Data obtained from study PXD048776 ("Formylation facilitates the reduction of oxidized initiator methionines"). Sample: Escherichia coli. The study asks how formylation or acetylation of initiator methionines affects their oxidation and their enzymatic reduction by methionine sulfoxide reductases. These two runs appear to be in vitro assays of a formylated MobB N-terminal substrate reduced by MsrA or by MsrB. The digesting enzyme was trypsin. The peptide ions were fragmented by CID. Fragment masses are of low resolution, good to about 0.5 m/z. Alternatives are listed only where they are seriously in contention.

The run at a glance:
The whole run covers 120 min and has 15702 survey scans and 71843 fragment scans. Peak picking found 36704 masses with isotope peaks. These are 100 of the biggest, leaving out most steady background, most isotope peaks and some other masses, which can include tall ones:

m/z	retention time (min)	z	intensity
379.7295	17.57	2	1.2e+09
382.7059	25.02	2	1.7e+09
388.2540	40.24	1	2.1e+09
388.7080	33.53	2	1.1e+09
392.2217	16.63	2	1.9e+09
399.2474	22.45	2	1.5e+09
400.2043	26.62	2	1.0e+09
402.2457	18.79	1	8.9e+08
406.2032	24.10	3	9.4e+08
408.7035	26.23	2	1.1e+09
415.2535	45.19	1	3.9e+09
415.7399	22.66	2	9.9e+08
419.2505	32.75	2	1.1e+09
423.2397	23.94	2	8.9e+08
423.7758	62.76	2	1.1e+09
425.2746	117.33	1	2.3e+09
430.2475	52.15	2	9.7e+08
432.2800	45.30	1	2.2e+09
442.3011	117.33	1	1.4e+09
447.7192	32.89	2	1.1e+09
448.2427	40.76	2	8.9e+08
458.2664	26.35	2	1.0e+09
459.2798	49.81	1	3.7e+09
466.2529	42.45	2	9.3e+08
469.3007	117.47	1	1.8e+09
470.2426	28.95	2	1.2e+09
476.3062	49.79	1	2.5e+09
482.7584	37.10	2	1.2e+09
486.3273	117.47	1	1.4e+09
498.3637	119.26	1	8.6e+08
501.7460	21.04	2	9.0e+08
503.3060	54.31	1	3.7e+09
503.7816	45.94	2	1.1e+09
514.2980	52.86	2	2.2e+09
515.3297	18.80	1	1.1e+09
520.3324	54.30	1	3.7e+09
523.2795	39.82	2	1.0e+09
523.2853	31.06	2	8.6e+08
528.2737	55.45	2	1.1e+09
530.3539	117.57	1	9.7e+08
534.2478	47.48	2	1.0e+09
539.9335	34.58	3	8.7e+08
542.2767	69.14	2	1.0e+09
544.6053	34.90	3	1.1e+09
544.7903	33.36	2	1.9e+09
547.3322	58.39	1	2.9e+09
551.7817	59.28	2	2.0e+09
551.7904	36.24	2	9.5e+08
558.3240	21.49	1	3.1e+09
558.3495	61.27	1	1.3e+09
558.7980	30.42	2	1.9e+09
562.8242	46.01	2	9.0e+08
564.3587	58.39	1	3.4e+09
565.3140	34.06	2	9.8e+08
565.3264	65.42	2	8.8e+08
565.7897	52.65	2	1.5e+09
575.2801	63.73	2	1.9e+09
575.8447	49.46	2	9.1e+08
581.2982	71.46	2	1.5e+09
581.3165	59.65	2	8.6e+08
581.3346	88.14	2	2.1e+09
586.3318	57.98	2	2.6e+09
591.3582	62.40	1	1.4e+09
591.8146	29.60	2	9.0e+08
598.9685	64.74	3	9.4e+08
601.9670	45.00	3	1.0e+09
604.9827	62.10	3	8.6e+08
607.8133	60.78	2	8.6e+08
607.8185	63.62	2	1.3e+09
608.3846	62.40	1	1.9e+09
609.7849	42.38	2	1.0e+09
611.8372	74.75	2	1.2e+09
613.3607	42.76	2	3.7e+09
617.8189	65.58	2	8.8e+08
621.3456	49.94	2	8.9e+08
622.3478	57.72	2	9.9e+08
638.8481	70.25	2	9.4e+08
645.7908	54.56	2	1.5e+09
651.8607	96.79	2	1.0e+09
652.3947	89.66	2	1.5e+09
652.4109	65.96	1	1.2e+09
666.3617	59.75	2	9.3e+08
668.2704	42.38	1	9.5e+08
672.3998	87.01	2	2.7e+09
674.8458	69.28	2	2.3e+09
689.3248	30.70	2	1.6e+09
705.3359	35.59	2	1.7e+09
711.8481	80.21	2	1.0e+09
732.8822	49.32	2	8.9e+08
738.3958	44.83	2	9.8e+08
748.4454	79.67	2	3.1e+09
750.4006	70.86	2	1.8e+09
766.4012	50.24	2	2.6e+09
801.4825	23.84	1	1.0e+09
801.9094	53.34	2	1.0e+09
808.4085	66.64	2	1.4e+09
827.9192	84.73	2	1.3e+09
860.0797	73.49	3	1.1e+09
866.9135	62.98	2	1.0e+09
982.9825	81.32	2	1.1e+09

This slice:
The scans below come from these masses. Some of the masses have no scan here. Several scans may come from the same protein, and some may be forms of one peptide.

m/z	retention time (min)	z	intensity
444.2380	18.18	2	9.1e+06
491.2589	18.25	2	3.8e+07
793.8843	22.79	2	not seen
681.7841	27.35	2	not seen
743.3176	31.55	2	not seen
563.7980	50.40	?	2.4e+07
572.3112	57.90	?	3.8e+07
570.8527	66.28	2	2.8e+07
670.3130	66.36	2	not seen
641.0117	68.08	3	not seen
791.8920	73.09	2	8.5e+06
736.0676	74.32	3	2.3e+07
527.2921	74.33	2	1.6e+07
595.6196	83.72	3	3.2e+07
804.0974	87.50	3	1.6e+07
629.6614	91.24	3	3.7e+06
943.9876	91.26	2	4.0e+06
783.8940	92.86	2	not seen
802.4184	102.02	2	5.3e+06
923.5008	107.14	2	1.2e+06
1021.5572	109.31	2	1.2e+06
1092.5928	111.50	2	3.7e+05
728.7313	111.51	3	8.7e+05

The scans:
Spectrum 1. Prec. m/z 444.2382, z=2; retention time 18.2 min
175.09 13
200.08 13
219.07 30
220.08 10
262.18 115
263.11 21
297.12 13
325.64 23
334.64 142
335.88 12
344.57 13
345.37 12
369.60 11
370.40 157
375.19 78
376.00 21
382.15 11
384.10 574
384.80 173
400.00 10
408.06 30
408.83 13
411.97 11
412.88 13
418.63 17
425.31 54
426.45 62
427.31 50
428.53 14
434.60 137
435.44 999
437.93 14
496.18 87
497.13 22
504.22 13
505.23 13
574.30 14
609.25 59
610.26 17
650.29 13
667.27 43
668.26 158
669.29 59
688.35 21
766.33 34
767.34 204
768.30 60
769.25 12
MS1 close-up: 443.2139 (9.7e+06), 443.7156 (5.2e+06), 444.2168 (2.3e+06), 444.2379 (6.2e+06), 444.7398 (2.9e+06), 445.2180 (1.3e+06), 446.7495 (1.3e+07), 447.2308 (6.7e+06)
Assignments: {"y2": 262.18, "y3": 375.19, "y3 M+1": 376.00, "b4-17": 425.31, "parent-18^2+": 435.44, "b5-17": 496.18, "b5-17 M+1": 497.13, "b6-17": 609.25, "b6-17 M+1": 610.26, "y6": 688.35}
Hits:
- QANQALSR (95%)

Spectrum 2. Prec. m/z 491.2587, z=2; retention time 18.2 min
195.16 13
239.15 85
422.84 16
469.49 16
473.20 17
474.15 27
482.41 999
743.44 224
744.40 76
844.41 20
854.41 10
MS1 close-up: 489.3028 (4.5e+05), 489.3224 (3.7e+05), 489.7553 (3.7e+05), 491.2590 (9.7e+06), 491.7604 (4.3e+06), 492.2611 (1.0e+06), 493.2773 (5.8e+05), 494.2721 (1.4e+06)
Assignments: {"b2": 239.15, "parent-18^2+": 482.41, "y6": 743.44, "y6 M+1": 744.40, "y7": 844.41}
Hits:
- HTPEQITR (70%)
- other (30%)

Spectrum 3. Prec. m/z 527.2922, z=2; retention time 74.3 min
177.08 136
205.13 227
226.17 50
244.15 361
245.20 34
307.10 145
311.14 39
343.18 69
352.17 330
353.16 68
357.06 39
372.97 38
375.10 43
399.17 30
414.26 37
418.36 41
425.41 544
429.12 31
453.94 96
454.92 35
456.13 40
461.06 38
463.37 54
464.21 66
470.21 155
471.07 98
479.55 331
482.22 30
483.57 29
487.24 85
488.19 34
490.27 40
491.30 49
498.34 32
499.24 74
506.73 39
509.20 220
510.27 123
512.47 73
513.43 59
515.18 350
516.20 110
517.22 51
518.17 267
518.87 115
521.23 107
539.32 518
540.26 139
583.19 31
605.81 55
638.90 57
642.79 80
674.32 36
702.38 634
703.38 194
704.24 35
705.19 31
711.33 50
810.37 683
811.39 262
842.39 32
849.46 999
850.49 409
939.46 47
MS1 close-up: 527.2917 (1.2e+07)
Assignments: {"a2": 177.08, "b2": 205.13, "y2-18": 226.17, "y2": 244.15, "y3": 343.18, "b3": 352.17, "b3 M+1": 353.16, "y7^2+": 425.41, "a4": 487.24, "b4": 515.18, "b4 M+1": 516.20, "parent-18^2+": 518.17, "y5": 539.32, "y5 M+1": 540.26, "y6": 702.38, "y6 M+1": 703.38, "b6": 711.33, "b7": 810.37, "b7 M+1": 811.39, "y7": 849.46, "y7 M+1": 850.49}
Hits:
- GFFYPVVPK (99%)

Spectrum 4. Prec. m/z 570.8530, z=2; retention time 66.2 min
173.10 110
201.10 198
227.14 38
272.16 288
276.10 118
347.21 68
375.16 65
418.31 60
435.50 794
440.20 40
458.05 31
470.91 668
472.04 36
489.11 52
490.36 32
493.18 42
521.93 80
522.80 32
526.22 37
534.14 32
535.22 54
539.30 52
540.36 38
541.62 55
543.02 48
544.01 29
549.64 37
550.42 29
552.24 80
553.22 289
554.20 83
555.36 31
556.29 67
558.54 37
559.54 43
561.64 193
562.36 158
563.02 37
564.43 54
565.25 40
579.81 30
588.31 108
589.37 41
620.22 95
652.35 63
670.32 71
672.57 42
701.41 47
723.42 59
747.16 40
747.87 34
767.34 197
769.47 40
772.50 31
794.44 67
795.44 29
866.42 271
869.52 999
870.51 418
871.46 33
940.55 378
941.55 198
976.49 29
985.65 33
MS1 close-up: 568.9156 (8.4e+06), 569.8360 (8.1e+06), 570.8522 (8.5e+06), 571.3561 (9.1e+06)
Assignments: {"a2": 173.10, "b2": 201.10, "b3": 272.16, "y3": 347.21, "y4": 418.31, "y9^2+": 435.50, "b5": 440.20, "y10^2+": 470.91, "b6-18": 535.22, "b6": 553.22, "b6 M+1": 554.20, "parent-18^2+": 561.64, "y6": 588.31, "y6 M+1": 589.37, "b7": 652.35, "y7": 701.41, "b8": 723.42, "y8": 772.50, "b9": 794.44, "b9 M+1": 795.44, "y9": 869.52, "y9 M+1": 870.51, "y10": 940.55, "y10 M+1": 941.55, "b11-18": 976.49}
Hits:
- SLAPAIVAASIK (99%)

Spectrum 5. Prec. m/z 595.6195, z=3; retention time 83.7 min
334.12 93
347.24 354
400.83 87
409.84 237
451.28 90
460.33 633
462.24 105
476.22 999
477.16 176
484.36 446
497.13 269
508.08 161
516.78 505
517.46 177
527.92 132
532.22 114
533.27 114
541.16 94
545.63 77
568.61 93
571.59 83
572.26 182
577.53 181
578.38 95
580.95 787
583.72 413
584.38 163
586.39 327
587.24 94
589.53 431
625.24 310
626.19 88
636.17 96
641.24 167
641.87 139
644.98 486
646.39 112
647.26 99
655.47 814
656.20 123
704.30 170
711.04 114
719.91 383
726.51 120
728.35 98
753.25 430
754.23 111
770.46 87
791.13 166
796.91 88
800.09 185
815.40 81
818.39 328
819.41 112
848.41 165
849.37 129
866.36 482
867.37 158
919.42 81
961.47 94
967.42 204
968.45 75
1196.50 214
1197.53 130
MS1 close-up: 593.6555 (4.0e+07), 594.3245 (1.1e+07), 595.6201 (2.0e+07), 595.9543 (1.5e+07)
Assignments: {"b3": 334.12, "y3": 347.24, "y7-18^2+": 400.83, "y7^2+": 409.84, "y8^2+": 460.33, "y4": 476.22, "y4 M+1": 477.16, "b8^2+": 484.36, "b4": 497.13, "y9^2+": 516.78, "b9-18^2+": 532.22, "b9^2+": 541.16, "y10^2+": 580.95, "b5": 625.24, "b5 M+1": 626.19, "y11^2+": 644.98, "b11-18^2+": 646.39, "b11^2+": 655.47, "y6": 704.30, "b12-18^2+": 711.04, "b12^2+": 719.91, "y12^2+": 726.51, "b6": 753.25, "b6 M+1": 754.23, "b13^2+": 770.46, "b14-18^2+": 796.91, "y13^2+": 800.09, "y7": 818.39, "y7 M+1": 819.41, "b7-18": 848.41, "b7": 866.36, "b7 M+1": 867.37, "y8": 919.42, "b8": 967.42, "b8 M+1": 968.45, "b10": 1196.50, "b10 M+1": 1197.53}
Hits:
- GEFYQQLTNDLETAR (99%)

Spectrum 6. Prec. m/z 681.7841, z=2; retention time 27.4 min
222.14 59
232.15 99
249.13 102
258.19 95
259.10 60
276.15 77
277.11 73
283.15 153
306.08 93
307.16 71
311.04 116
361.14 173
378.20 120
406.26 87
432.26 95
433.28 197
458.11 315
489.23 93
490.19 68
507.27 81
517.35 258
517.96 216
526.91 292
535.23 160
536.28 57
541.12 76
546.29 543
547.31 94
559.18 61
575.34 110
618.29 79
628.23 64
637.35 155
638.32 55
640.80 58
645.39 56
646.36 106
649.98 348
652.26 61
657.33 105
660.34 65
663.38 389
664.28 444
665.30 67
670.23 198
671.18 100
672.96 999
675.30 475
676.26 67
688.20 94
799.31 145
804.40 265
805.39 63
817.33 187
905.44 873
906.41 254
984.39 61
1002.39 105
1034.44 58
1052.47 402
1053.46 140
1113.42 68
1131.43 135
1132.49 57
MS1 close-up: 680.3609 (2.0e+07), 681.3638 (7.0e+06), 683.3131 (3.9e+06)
Assignments: {"y2": 232.15, "a2": 283.15, "b2": 311.04, "y3": 361.14, "b3": 458.11, "y4": 489.23, "y9^2+": 526.91, "b4-18": 541.12, "y5": 546.29, "y5 M+1": 547.31, "b4": 559.18, "y6-18": 657.33, "a5": 660.34, "b5-18": 670.23, "b5-18 M+1": 671.18, "parent-18^2+": 672.96, "y6": 675.30, "y6 M+1": 676.26, "b5": 688.20, "b6-18": 799.31, "y7": 804.40, "y7 M+1": 805.39, "b6": 817.33, "y8": 905.44, "y8 M+1": 906.41, "b8-18": 984.39, "b8": 1002.39, "y9-18": 1034.44, "y9": 1052.47, "y9 M+1": 1053.46, "b9-18": 1113.42, "b9": 1131.43, "b9 M+1": 1132.49}
Hits:
- FYM[+15.9949]TEEGQEGR (99%)

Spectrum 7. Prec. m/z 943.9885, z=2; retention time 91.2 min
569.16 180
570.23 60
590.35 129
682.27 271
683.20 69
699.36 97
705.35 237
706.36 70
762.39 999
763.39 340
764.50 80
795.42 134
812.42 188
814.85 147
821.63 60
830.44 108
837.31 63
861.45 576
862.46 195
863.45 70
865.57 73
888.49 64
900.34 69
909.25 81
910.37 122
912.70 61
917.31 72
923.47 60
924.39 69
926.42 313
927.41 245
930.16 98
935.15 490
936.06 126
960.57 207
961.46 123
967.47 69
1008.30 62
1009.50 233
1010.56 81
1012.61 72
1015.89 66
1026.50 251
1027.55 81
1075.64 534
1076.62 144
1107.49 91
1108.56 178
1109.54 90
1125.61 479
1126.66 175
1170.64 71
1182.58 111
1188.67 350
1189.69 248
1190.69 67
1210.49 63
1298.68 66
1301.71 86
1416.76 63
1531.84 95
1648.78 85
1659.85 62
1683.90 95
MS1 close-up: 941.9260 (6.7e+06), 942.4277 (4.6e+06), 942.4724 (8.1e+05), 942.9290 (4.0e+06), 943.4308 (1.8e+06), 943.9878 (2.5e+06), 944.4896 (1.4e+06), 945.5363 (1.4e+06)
Assignments: {"b5-17": 569.16, "b5-17 M+1": 570.23, "y6": 590.35, "b6-17": 682.27, "b6-17 M+1": 683.20, "b6": 699.36, "y7": 705.35, "y7 M+1": 706.36, "y8": 762.39, "y8 M+1": 763.39, "b7-17": 795.42, "b7": 812.42, "y16^2+": 830.44, "y9": 861.45, "y9 M+1": 862.46, "b8-17": 910.37, "b8": 927.41, "parent-18^2+": 935.15, "y10": 960.57, "y10 M+1": 961.46, "b9-17": 1009.50, "b9-17 M+1": 1010.56, "b9": 1026.50, "b9 M+1": 1027.55, "y11": 1075.64, "y11 M+1": 1076.62, "b10-18": 1107.49, "b10-17": 1108.56, "b10-17 M+1": 1109.54, "b10": 1125.61, "b10 M+1": 1126.66, "y12-18": 1170.64, "b11": 1182.58, "y12": 1188.67, "y12 M+1": 1189.69, "y13": 1301.71, "y14": 1416.76, "y15": 1531.84, "y16": 1659.85, "b16": 1683.90}
Hits:
- QVQDDILDVVGDTATLGK (99%)

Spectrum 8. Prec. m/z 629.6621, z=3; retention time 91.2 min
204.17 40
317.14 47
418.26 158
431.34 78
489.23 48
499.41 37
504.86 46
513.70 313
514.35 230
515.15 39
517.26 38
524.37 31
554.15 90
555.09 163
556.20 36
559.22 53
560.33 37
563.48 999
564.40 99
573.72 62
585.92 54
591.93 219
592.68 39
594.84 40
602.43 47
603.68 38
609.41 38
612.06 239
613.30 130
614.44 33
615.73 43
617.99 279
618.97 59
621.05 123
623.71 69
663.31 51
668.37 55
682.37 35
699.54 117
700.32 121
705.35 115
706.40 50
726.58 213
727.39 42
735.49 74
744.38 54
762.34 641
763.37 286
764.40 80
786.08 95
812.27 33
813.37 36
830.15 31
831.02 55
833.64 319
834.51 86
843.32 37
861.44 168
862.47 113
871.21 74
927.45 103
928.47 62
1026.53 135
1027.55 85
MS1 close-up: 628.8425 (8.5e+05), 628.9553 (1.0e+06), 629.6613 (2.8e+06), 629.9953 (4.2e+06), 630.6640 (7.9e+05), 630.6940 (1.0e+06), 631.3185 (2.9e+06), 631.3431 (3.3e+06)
Same neutral mass as scan 7, in a different charge state and at about the same time. Shared peaks include scan 7's b8, b9, y7, y8 and y9.
Assignments: {"y2": 204.17, "y3": 317.14, "y4": 418.26, "y9^2+": 431.34, "y5": 489.23, "b9^2+": 513.70, "b10^2+": 563.48, "b11^2+": 591.93, "y12^2+": 594.84, "b6-17": 682.37, "y7": 705.35, "y7 M+1": 706.40, "b14-18^2+": 726.58, "b14^2+": 735.49, "y8-18": 744.38, "y8": 762.34, "y8 M+1": 763.37, "b15^2+": 786.08, "b16-18^2+": 833.64, "y9": 861.44, "y9 M+1": 862.47, "b8": 927.45, "b8 M+1": 928.47, "b9": 1026.53, "b9 M+1": 1027.55}
Hits:
- QVQDDILDVVGDTATLGK (99%)

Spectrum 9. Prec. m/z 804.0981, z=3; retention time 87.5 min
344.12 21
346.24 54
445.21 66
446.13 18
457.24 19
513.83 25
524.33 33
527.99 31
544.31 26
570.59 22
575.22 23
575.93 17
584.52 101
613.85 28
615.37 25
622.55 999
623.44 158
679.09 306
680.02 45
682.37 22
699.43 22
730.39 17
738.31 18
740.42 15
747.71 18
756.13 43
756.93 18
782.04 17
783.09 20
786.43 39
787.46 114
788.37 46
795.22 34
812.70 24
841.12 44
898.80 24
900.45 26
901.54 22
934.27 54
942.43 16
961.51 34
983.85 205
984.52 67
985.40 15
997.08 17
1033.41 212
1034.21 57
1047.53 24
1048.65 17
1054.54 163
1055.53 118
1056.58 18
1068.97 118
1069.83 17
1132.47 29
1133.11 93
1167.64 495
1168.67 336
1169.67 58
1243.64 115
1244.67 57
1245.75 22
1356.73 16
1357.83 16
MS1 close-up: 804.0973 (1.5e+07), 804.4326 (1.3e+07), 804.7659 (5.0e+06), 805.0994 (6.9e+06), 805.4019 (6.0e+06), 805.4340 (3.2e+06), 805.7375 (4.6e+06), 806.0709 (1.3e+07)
Assignments: {"y3": 346.24, "y4": 445.21, "y4 M+1": 446.13, "y10^2+": 524.33, "b11^2+": 527.99, "y5": 544.31, "b12^2+": 584.52, "y6": 615.37, "y12^2+": 622.55, "y13^2+": 679.09, "b14^2+": 682.37, "y7": 730.39, "b15^2+": 756.13, "y8": 787.46, "y8 M+1": 788.37, "b17^2+": 841.12, "y9": 900.45, "y19^2+": 961.51, "b20^2+": 983.85, "b21^2+": 1033.41, "y10": 1047.53, "y10 M+1": 1048.65, "b11": 1054.54, "b11 M+1": 1055.53, "b22^2+": 1068.97, "b12": 1167.64, "b12 M+1": 1168.67, "y12": 1243.64, "y12 M+1": 1244.67, "y13": 1356.73, "y13 M+1": 1357.83}
Hits:
- GFTLAGADHAIIPVM[+15.9949]LGDAVVAQK (99%)

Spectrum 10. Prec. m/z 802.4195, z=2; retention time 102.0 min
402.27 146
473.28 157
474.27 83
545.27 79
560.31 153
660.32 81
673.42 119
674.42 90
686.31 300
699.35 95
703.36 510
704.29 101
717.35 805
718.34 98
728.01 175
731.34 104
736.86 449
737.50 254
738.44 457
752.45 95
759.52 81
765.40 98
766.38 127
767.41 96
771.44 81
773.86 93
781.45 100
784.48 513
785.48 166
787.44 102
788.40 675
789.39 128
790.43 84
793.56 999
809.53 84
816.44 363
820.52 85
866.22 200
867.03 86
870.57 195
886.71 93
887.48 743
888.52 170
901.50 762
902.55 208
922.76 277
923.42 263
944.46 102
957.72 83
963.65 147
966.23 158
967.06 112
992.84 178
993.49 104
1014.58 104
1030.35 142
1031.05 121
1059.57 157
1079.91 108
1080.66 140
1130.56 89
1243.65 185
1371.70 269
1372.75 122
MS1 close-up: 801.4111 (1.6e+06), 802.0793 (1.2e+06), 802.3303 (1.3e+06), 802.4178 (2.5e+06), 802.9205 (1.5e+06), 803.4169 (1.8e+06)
Assignments: {"y4": 474.27, "y5": 545.27, "y6": 660.32, "b7-17": 686.31, "y7-18": 699.35, "b7": 703.36, "b7 M+1": 704.29, "y7": 717.35, "y7 M+1": 718.34, "y8-17": 771.44, "y8": 788.40, "y8 M+1": 789.39, "parent-18^2+": 793.56, "b8": 816.44, "b9": 887.48, "b9 M+1": 888.52, "y9": 901.50, "y9 M+1": 902.55, "b10": 944.46, "y10": 1014.58, "b11": 1059.57, "b12": 1130.56, "b13": 1243.65, "b14": 1371.70, "b14 M+1": 1372.75}
Hits:
- FGEANAILAGDALQTL (99%)

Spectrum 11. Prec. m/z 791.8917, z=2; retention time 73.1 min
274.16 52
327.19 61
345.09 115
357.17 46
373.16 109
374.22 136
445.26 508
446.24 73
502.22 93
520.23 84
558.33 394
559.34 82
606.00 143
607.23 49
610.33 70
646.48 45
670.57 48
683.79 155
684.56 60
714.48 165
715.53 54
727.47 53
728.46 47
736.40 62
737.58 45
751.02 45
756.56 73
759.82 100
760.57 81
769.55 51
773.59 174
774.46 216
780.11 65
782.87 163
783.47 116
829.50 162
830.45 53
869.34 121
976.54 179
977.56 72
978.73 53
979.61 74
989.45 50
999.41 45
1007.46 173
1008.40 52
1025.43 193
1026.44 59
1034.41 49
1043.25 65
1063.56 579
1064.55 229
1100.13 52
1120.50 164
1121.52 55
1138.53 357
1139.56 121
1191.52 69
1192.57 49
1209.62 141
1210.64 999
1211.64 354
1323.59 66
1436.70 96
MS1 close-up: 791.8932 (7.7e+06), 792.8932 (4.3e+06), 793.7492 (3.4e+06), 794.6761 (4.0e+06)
Assignments: {"b3": 274.16, "a4": 345.09, "y3-17": 357.17, "b4": 373.16, "y3": 374.22, "y4": 445.26, "y4 M+1": 446.24, "b5-18": 502.22, "b5": 520.23, "y5": 558.33, "y5 M+1": 559.34, "y11^2+": 606.00, "y13^2+": 683.79, "y7": 714.48, "y7 M+1": 715.53, "b7-18": 736.40, "parent-18^2+": 782.87, "y8": 829.50, "y8 M+1": 830.45, "b8": 869.34, "y9": 976.54, "y9 M+1": 977.56, "b10-18": 1007.46, "b10-18 M+1": 1008.40, "b10": 1025.43, "b10 M+1": 1026.44, "y10": 1063.56, "y10 M+1": 1064.55, "b11-18": 1120.50, "b11": 1138.53, "b11 M+1": 1139.56, "b12-18": 1191.52, "b12": 1209.62, "y11": 1210.64, "y11 M+1": 1211.64, "b13": 1323.59, "b14": 1436.70}
Hits:
- TDGVFSM[+15.9949]DGVIANLK (99%)

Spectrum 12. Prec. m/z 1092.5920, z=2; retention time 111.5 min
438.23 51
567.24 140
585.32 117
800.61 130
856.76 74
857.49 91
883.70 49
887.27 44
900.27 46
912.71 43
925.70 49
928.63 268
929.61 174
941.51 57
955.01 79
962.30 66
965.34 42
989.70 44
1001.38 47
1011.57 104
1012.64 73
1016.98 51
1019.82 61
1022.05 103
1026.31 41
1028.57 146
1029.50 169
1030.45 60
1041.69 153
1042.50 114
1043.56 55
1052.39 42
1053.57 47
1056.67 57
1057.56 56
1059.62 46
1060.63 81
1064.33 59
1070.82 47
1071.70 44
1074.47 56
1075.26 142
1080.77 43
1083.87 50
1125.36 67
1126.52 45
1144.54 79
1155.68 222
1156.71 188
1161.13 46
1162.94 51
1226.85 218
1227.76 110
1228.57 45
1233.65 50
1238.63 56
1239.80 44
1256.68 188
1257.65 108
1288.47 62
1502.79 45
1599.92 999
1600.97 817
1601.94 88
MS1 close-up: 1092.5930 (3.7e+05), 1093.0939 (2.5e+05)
Assignments: {"b6-18": 567.24, "b6": 585.32, "y14^2+": 800.61, "y8": 928.63, "y8 M+1": 929.61, "b9-17": 941.51, "b10-18": 1011.57, "b10-18 M+1": 1012.64, "y18^2+": 1022.05, "b10": 1029.50, "b10 M+1": 1030.45, "y9": 1041.69, "y9 M+1": 1042.50, "y10": 1155.68, "y10 M+1": 1156.71, "y11": 1226.85, "y11 M+1": 1227.76, "b12-18": 1238.63, "b12": 1256.68, "b12 M+1": 1257.65, "y13": 1502.79, "y14": 1599.92, "y14 M+1": 1600.97}
Hits:
- AALESLPEFANLPVEELITK (99%)

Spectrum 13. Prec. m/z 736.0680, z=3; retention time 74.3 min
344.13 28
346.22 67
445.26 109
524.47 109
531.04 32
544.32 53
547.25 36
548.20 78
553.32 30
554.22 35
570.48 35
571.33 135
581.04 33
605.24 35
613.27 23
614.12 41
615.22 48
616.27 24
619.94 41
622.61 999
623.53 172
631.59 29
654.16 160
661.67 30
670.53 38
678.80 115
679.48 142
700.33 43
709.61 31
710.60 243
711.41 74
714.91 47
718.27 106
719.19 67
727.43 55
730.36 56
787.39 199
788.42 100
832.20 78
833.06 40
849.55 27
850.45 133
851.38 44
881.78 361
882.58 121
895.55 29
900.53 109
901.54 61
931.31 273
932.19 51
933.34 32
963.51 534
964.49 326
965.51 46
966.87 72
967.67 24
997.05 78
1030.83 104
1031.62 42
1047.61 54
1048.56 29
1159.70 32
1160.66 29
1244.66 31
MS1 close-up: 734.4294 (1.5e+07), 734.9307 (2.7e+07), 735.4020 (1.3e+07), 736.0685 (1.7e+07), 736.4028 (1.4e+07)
Against scan 9, the neutral mass is about 204.09 Da lighter. Recurring here: scan 9's y5, y7, y8, y9, y10, y10^2+, y12^2+ and y13^2+. Moved by the same mass, divided by the ion's charge: scan 9's b11 to 850.45 (b9 here), b12 to 963.51 (b10 here), b15^2+ to 654.16 (b13^2+ here), b20^2+ to 881.78 (b18^2+ here), b21^2+ to 931.31 (b19^2+ here).
Assignments: {"y3": 346.22, "y4": 445.26, "y10^2+": 524.47, "y5": 544.32, "b12-18^2+": 571.33, "y12^2+": 622.61, "b13^2+": 654.16, "y13^2+": 678.80, "b14^2+": 710.60, "y7": 730.36, "y8": 787.39, "y8 M+1": 788.42, "b9": 850.45, "b9 M+1": 851.38, "b18^2+": 881.78, "y9": 900.53, "y9 M+1": 901.54, "b19^2+": 931.31, "b10": 963.51, "b10 M+1": 964.49, "b21^2+": 1030.83, "y10": 1047.61, "y10 M+1": 1048.56, "b12": 1159.70, "b12 M+1": 1160.66}
Hits:
- TLAGADHAIIPVM[+15.9949]LGDAVVAQK (99%)

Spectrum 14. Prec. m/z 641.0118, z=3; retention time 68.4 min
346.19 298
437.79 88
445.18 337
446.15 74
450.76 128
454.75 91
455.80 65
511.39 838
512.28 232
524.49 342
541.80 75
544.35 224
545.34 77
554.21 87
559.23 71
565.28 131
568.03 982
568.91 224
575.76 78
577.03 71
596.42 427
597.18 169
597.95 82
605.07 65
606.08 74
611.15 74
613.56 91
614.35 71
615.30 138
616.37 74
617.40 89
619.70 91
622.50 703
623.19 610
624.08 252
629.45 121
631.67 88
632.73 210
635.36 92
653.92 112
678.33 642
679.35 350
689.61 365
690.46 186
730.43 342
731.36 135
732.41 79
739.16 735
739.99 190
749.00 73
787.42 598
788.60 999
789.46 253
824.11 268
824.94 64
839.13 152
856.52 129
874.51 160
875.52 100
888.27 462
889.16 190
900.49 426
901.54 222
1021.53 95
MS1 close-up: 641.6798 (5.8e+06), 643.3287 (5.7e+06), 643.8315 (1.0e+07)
Compared with scan 13, the neutral mass is about 285.17 Da lighter. The peaks in common include scan 13's y3, y4, y5, y7, y8, y9, y10^2+ and y12^2+. Shifted by that mass, divided by the ion's charge: scan 13's b9 to 565.28 (b6 here), b10 to 678.33 (b7 here), b12 to 874.51 (b9 here), b13^2+ to 511.39 (b10^2+ here), b14^2+ to 568.03 (b11^2+ here).
Assignments: {"y3": 346.19, "b9^2+": 437.79, "y4": 445.18, "y4 M+1": 446.15, "y9^2+": 450.76, "b10^2+": 511.39, "y10^2+": 524.49, "y5": 544.35, "y5 M+1": 545.34, "b6": 565.28, "b11^2+": 568.03, "b12^2+": 596.42, "y6": 615.30, "y6 M+1": 616.37, "y12^2+": 622.50, "b13^2+": 653.92, "b7": 678.33, "b7 M+1": 679.35, "b14^2+": 689.61, "y7": 730.43, "y7 M+1": 731.36, "b15^2+": 739.16, "y8": 787.42, "b16^2+": 788.60, "b17^2+": 824.11, "b9": 874.51, "b9 M+1": 875.52, "b18^2+": 888.27, "y9": 900.49, "y9 M+1": 901.54, "b10": 1021.53}
Hits:
- GADHAIIPVM[+15.9949]LGDAVVAQK (99%)

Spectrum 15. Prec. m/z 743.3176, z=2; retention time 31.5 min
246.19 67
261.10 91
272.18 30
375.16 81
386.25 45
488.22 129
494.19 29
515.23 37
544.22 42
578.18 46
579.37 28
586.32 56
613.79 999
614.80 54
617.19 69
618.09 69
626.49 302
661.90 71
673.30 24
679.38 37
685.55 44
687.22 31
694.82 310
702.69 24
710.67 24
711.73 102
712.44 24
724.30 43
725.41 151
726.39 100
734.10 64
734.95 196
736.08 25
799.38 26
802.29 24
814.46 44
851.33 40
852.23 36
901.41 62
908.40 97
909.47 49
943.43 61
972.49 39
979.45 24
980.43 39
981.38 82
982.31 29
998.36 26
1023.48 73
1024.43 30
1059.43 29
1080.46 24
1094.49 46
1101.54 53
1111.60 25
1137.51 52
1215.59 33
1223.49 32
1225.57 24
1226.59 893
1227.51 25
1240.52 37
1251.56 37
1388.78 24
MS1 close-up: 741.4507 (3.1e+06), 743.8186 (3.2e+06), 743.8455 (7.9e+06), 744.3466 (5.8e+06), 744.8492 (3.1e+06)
Assignments: {"y2": 246.19, "y3": 375.16, "y4": 488.22, "b5": 578.18, "y10^2+": 626.49, "y11^2+": 661.90, "b6-17": 724.30, "b7-18": 851.33, "y7": 908.40, "y7 M+1": 909.47, "b8-18": 980.43, "b8-17": 981.38, "b8-17 M+1": 982.31, "b8": 998.36, "y8": 1023.48, "y8 M+1": 1024.43, "b9-17": 1094.49, "y9": 1137.51, "b10-17": 1223.49, "b10": 1240.52, "y10": 1251.56}
Hits:
- YANNDM[+31.9898]QELEAR (90%)

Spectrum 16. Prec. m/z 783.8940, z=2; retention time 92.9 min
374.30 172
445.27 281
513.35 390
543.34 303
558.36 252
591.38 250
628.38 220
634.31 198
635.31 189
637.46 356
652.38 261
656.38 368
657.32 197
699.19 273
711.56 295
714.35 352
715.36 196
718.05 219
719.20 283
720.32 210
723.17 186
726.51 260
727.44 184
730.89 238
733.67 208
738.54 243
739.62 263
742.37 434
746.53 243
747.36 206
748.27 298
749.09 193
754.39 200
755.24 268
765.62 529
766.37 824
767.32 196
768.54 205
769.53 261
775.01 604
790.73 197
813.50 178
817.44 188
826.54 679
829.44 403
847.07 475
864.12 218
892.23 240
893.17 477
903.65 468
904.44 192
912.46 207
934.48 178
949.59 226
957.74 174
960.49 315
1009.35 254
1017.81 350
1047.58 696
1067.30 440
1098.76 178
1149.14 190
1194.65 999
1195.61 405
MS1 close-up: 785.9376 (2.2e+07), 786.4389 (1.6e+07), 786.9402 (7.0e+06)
Against scan 11, the neutral mass is about 16.00 Da lighter. Recurring here: that scan's y3, y4, y5, y7 and y8. Shifted by that mass: scan 11's b10 to 1009.35, y9 to 960.49, y10 to 1047.58, y11 to 1194.65.
Assignments: {"y3": 374.30, "y4": 445.27, "y5": 558.36, "y7": 714.35, "y7 M+1": 715.36, "parent-18^2+": 775.01, "y8": 829.44, "y9": 960.49, "b10": 1009.35, "y10": 1047.58, "y11": 1194.65, "y11 M+1": 1195.61}
Hits:
- TDGVFSMDGVIANLK (99%)

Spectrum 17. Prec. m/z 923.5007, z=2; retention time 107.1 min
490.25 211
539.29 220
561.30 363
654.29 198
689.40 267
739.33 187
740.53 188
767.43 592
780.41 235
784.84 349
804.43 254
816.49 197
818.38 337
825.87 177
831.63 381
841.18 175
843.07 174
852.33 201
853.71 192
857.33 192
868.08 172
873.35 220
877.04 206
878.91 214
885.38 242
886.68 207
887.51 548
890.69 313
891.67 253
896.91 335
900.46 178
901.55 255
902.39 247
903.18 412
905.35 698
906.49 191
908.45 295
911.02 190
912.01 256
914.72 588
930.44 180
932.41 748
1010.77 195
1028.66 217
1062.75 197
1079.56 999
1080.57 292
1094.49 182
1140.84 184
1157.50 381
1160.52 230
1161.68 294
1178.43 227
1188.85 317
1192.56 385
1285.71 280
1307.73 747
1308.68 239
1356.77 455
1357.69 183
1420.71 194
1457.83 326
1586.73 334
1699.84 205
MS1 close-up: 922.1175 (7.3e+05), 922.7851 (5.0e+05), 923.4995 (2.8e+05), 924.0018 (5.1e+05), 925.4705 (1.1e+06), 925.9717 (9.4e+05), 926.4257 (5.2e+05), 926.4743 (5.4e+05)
Assignments: {"y4": 490.25, "b5": 539.29, "y5": 561.30, "b6": 654.29, "y6": 689.40, "a7": 739.33, "b7": 767.43, "y7": 818.38, "y14^2+": 831.63, "parent-18^2+": 914.72, "y8": 932.41, "b9": 1028.66, "y9": 1079.56, "y9 M+1": 1080.57, "b10": 1157.50, "y10": 1192.56, "b11": 1285.71, "y11": 1307.73, "y11 M+1": 1308.68, "b12": 1356.77, "b12 M+1": 1357.69, "y12": 1420.71, "b13": 1457.83, "b14": 1586.73, "b15": 1699.84}
Hits:
- ALQILDLFNEQATELK (99%)

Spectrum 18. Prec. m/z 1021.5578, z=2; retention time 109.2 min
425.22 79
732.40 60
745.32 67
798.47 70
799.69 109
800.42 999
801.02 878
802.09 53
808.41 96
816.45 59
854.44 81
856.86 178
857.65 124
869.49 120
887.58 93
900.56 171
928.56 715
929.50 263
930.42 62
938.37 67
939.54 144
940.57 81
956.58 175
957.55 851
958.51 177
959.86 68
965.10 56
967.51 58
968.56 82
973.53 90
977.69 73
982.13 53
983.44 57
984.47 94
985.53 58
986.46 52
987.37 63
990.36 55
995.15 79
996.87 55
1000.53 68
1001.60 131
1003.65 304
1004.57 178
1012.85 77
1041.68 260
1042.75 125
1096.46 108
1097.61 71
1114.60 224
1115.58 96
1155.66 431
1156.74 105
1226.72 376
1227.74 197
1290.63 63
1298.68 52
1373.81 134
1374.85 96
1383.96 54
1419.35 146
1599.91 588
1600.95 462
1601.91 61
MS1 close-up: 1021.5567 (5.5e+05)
Against scan 12, the neutral mass is about 142.07 Da lighter. Recurring here: that scan's y8, y9, y10, y11, y14 and y14^2+. Shifted by that mass: that scan's b10 to 887.58 (b8 here), b12 to 1114.60 (b10 here).
Assignments: {"b4-18": 425.22, "y6": 732.40, "b7-18": 798.47, "y14^2+": 800.42, "b7": 816.45, "b8-18": 869.49, "b8": 887.58, "y16^2+": 900.56, "y8": 928.56, "y8 M+1": 929.50, "y17^2+": 965.10, "a9": 973.53, "b9-18": 983.44, "b9-17": 984.47, "b9-17 M+1": 985.53, "b9": 1001.60, "y9": 1041.68, "y9 M+1": 1042.75, "b10": 1114.60, "b10 M+1": 1115.58, "y10": 1155.66, "y10 M+1": 1156.74, "y11": 1226.72, "y11 M+1": 1227.74, "y12": 1373.81, "y12 M+1": 1374.85, "y14": 1599.91, "y14 M+1": 1600.95}
Hits:
- LESLPEFANLPVEELITK (99%)

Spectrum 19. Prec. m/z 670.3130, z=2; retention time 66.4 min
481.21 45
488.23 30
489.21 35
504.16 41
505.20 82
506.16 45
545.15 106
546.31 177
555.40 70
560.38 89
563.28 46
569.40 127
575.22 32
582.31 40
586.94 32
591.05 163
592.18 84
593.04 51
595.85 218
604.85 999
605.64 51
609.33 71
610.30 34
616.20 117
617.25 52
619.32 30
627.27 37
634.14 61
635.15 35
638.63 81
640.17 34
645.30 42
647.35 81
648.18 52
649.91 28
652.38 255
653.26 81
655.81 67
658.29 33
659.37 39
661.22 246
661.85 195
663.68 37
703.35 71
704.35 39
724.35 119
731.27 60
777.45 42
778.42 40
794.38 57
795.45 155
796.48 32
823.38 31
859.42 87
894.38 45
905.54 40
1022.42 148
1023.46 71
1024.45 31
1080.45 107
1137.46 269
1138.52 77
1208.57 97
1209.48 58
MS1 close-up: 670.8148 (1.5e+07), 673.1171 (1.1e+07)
Assignments: {"y4": 481.21, "b5": 545.15, "b10^2+": 569.40, "b11^2+": 604.85, "y5": 609.33, "y5 M+1": 610.30, "b6": 616.20, "b6 M+1": 617.25, "parent-18^2+": 661.22, "y6": 724.35, "b7": 731.27, "y7-18": 777.45, "y7": 795.45, "y7 M+1": 796.48, "b8": 859.42, "b9": 1022.42, "b10": 1137.46, "b10 M+1": 1138.52, "b11": 1208.57, "b11 M+1": 1209.48}
Hits:
- GVC[+57.0215]DLADKYDAL (99%)

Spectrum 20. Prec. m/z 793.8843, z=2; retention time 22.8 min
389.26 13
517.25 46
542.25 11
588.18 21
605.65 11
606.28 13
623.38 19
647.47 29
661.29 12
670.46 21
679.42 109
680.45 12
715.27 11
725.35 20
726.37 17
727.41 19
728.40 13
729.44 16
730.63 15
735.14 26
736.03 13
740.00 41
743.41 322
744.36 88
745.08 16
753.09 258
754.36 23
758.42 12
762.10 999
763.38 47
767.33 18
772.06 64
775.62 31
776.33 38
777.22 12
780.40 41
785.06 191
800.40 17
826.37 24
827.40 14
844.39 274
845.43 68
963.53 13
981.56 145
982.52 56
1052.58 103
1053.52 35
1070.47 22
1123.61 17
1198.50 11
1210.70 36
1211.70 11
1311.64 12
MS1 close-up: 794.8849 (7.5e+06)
Assignments: {"y3": 389.26, "b6-18": 588.18, "y12-18^2+": 670.46, "y12^2+": 679.42, "y6": 743.41, "y6 M+1": 744.36, "parent-18^2+": 785.06, "b8 or y7": 844.39, "y8": 981.56, "y8 M+1": 982.52, "y9": 1052.58, "b10": 1070.47, "b11": 1198.50, "y11": 1210.70, "y11 M+1": 1211.70, "b12": 1311.64}
Hits:
- TQM[+15.9949]SAAHTPEQITR (99%)

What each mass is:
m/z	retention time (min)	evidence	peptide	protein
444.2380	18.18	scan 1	QANQALSR	ispA
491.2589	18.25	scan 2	HTPEQITR (uncertain)	kbl, if the peptide is right
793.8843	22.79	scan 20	TQM[+15.9949]SAAHTPEQITR	kbl
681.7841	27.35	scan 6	FYM[+15.9949]TEEGQEGR	menB
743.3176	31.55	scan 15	YANNDM[+31.9898]QELEAR	kbl
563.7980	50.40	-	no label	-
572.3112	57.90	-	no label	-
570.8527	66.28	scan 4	SLAPAIVAASIK	kbl
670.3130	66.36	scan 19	GVC[+57.0215]DLADKYDAL	kbl
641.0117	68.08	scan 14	GADHAIIPVM[+15.9949]LGDAVVAQK	kbl
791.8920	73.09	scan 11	TDGVFSM[+15.9949]DGVIANLK	kbl
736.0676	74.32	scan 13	TLAGADHAIIPVM[+15.9949]LGDAVVAQK	kbl
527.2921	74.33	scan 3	GFFYPVVPK	kbl
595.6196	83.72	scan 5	GEFYQQLTNDLETAR	kbl
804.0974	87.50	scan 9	GFTLAGADHAIIPVM[+15.9949]LGDAVVAQK	kbl
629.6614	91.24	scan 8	QVQDDILDVVGDTATLGK	ispA
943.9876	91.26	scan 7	QVQDDILDVVGDTATLGK	ispA
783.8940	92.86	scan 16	TDGVFSMDGVIANLK	kbl
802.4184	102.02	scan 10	FGEANAILAGDALQTL	ispA
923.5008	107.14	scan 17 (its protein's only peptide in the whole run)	ALQILDLFNEQATELK	xynR (rests on one peptide)
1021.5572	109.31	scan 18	LESLPEFANLPVEELITK	sodA
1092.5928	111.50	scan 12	AALESLPEFANLPVEELITK	sodA
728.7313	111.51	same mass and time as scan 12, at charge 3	AALESLPEFANLPVEELITK	sodA

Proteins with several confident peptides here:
- Scans 1, 7, 8 and 10: 3 peptides of Farnesyl diphosphate synthase (ispA, P22939). These scans cover residues 13-20, 105-120 and 220-237 of its 299 residues.
- Scans 3, 4, 5, 9, 11, 13, 14, 15, 16, 19 and 20: 10 peptides of 2-amino-3-ketobutyrate coenzyme A ligase (kbl, P0AB78). These scans cover residues 3-17, 153-164, 180-206, 276-287, 317-340, 354-362 and 369-382 of its 398 residues. Scan 2 may belong here too.
- Scans 12 and 18: 2 peptides of Superoxide dismutase [Mn] (sodA, P66828). These scans cover residues 41-60 of its 206 residues.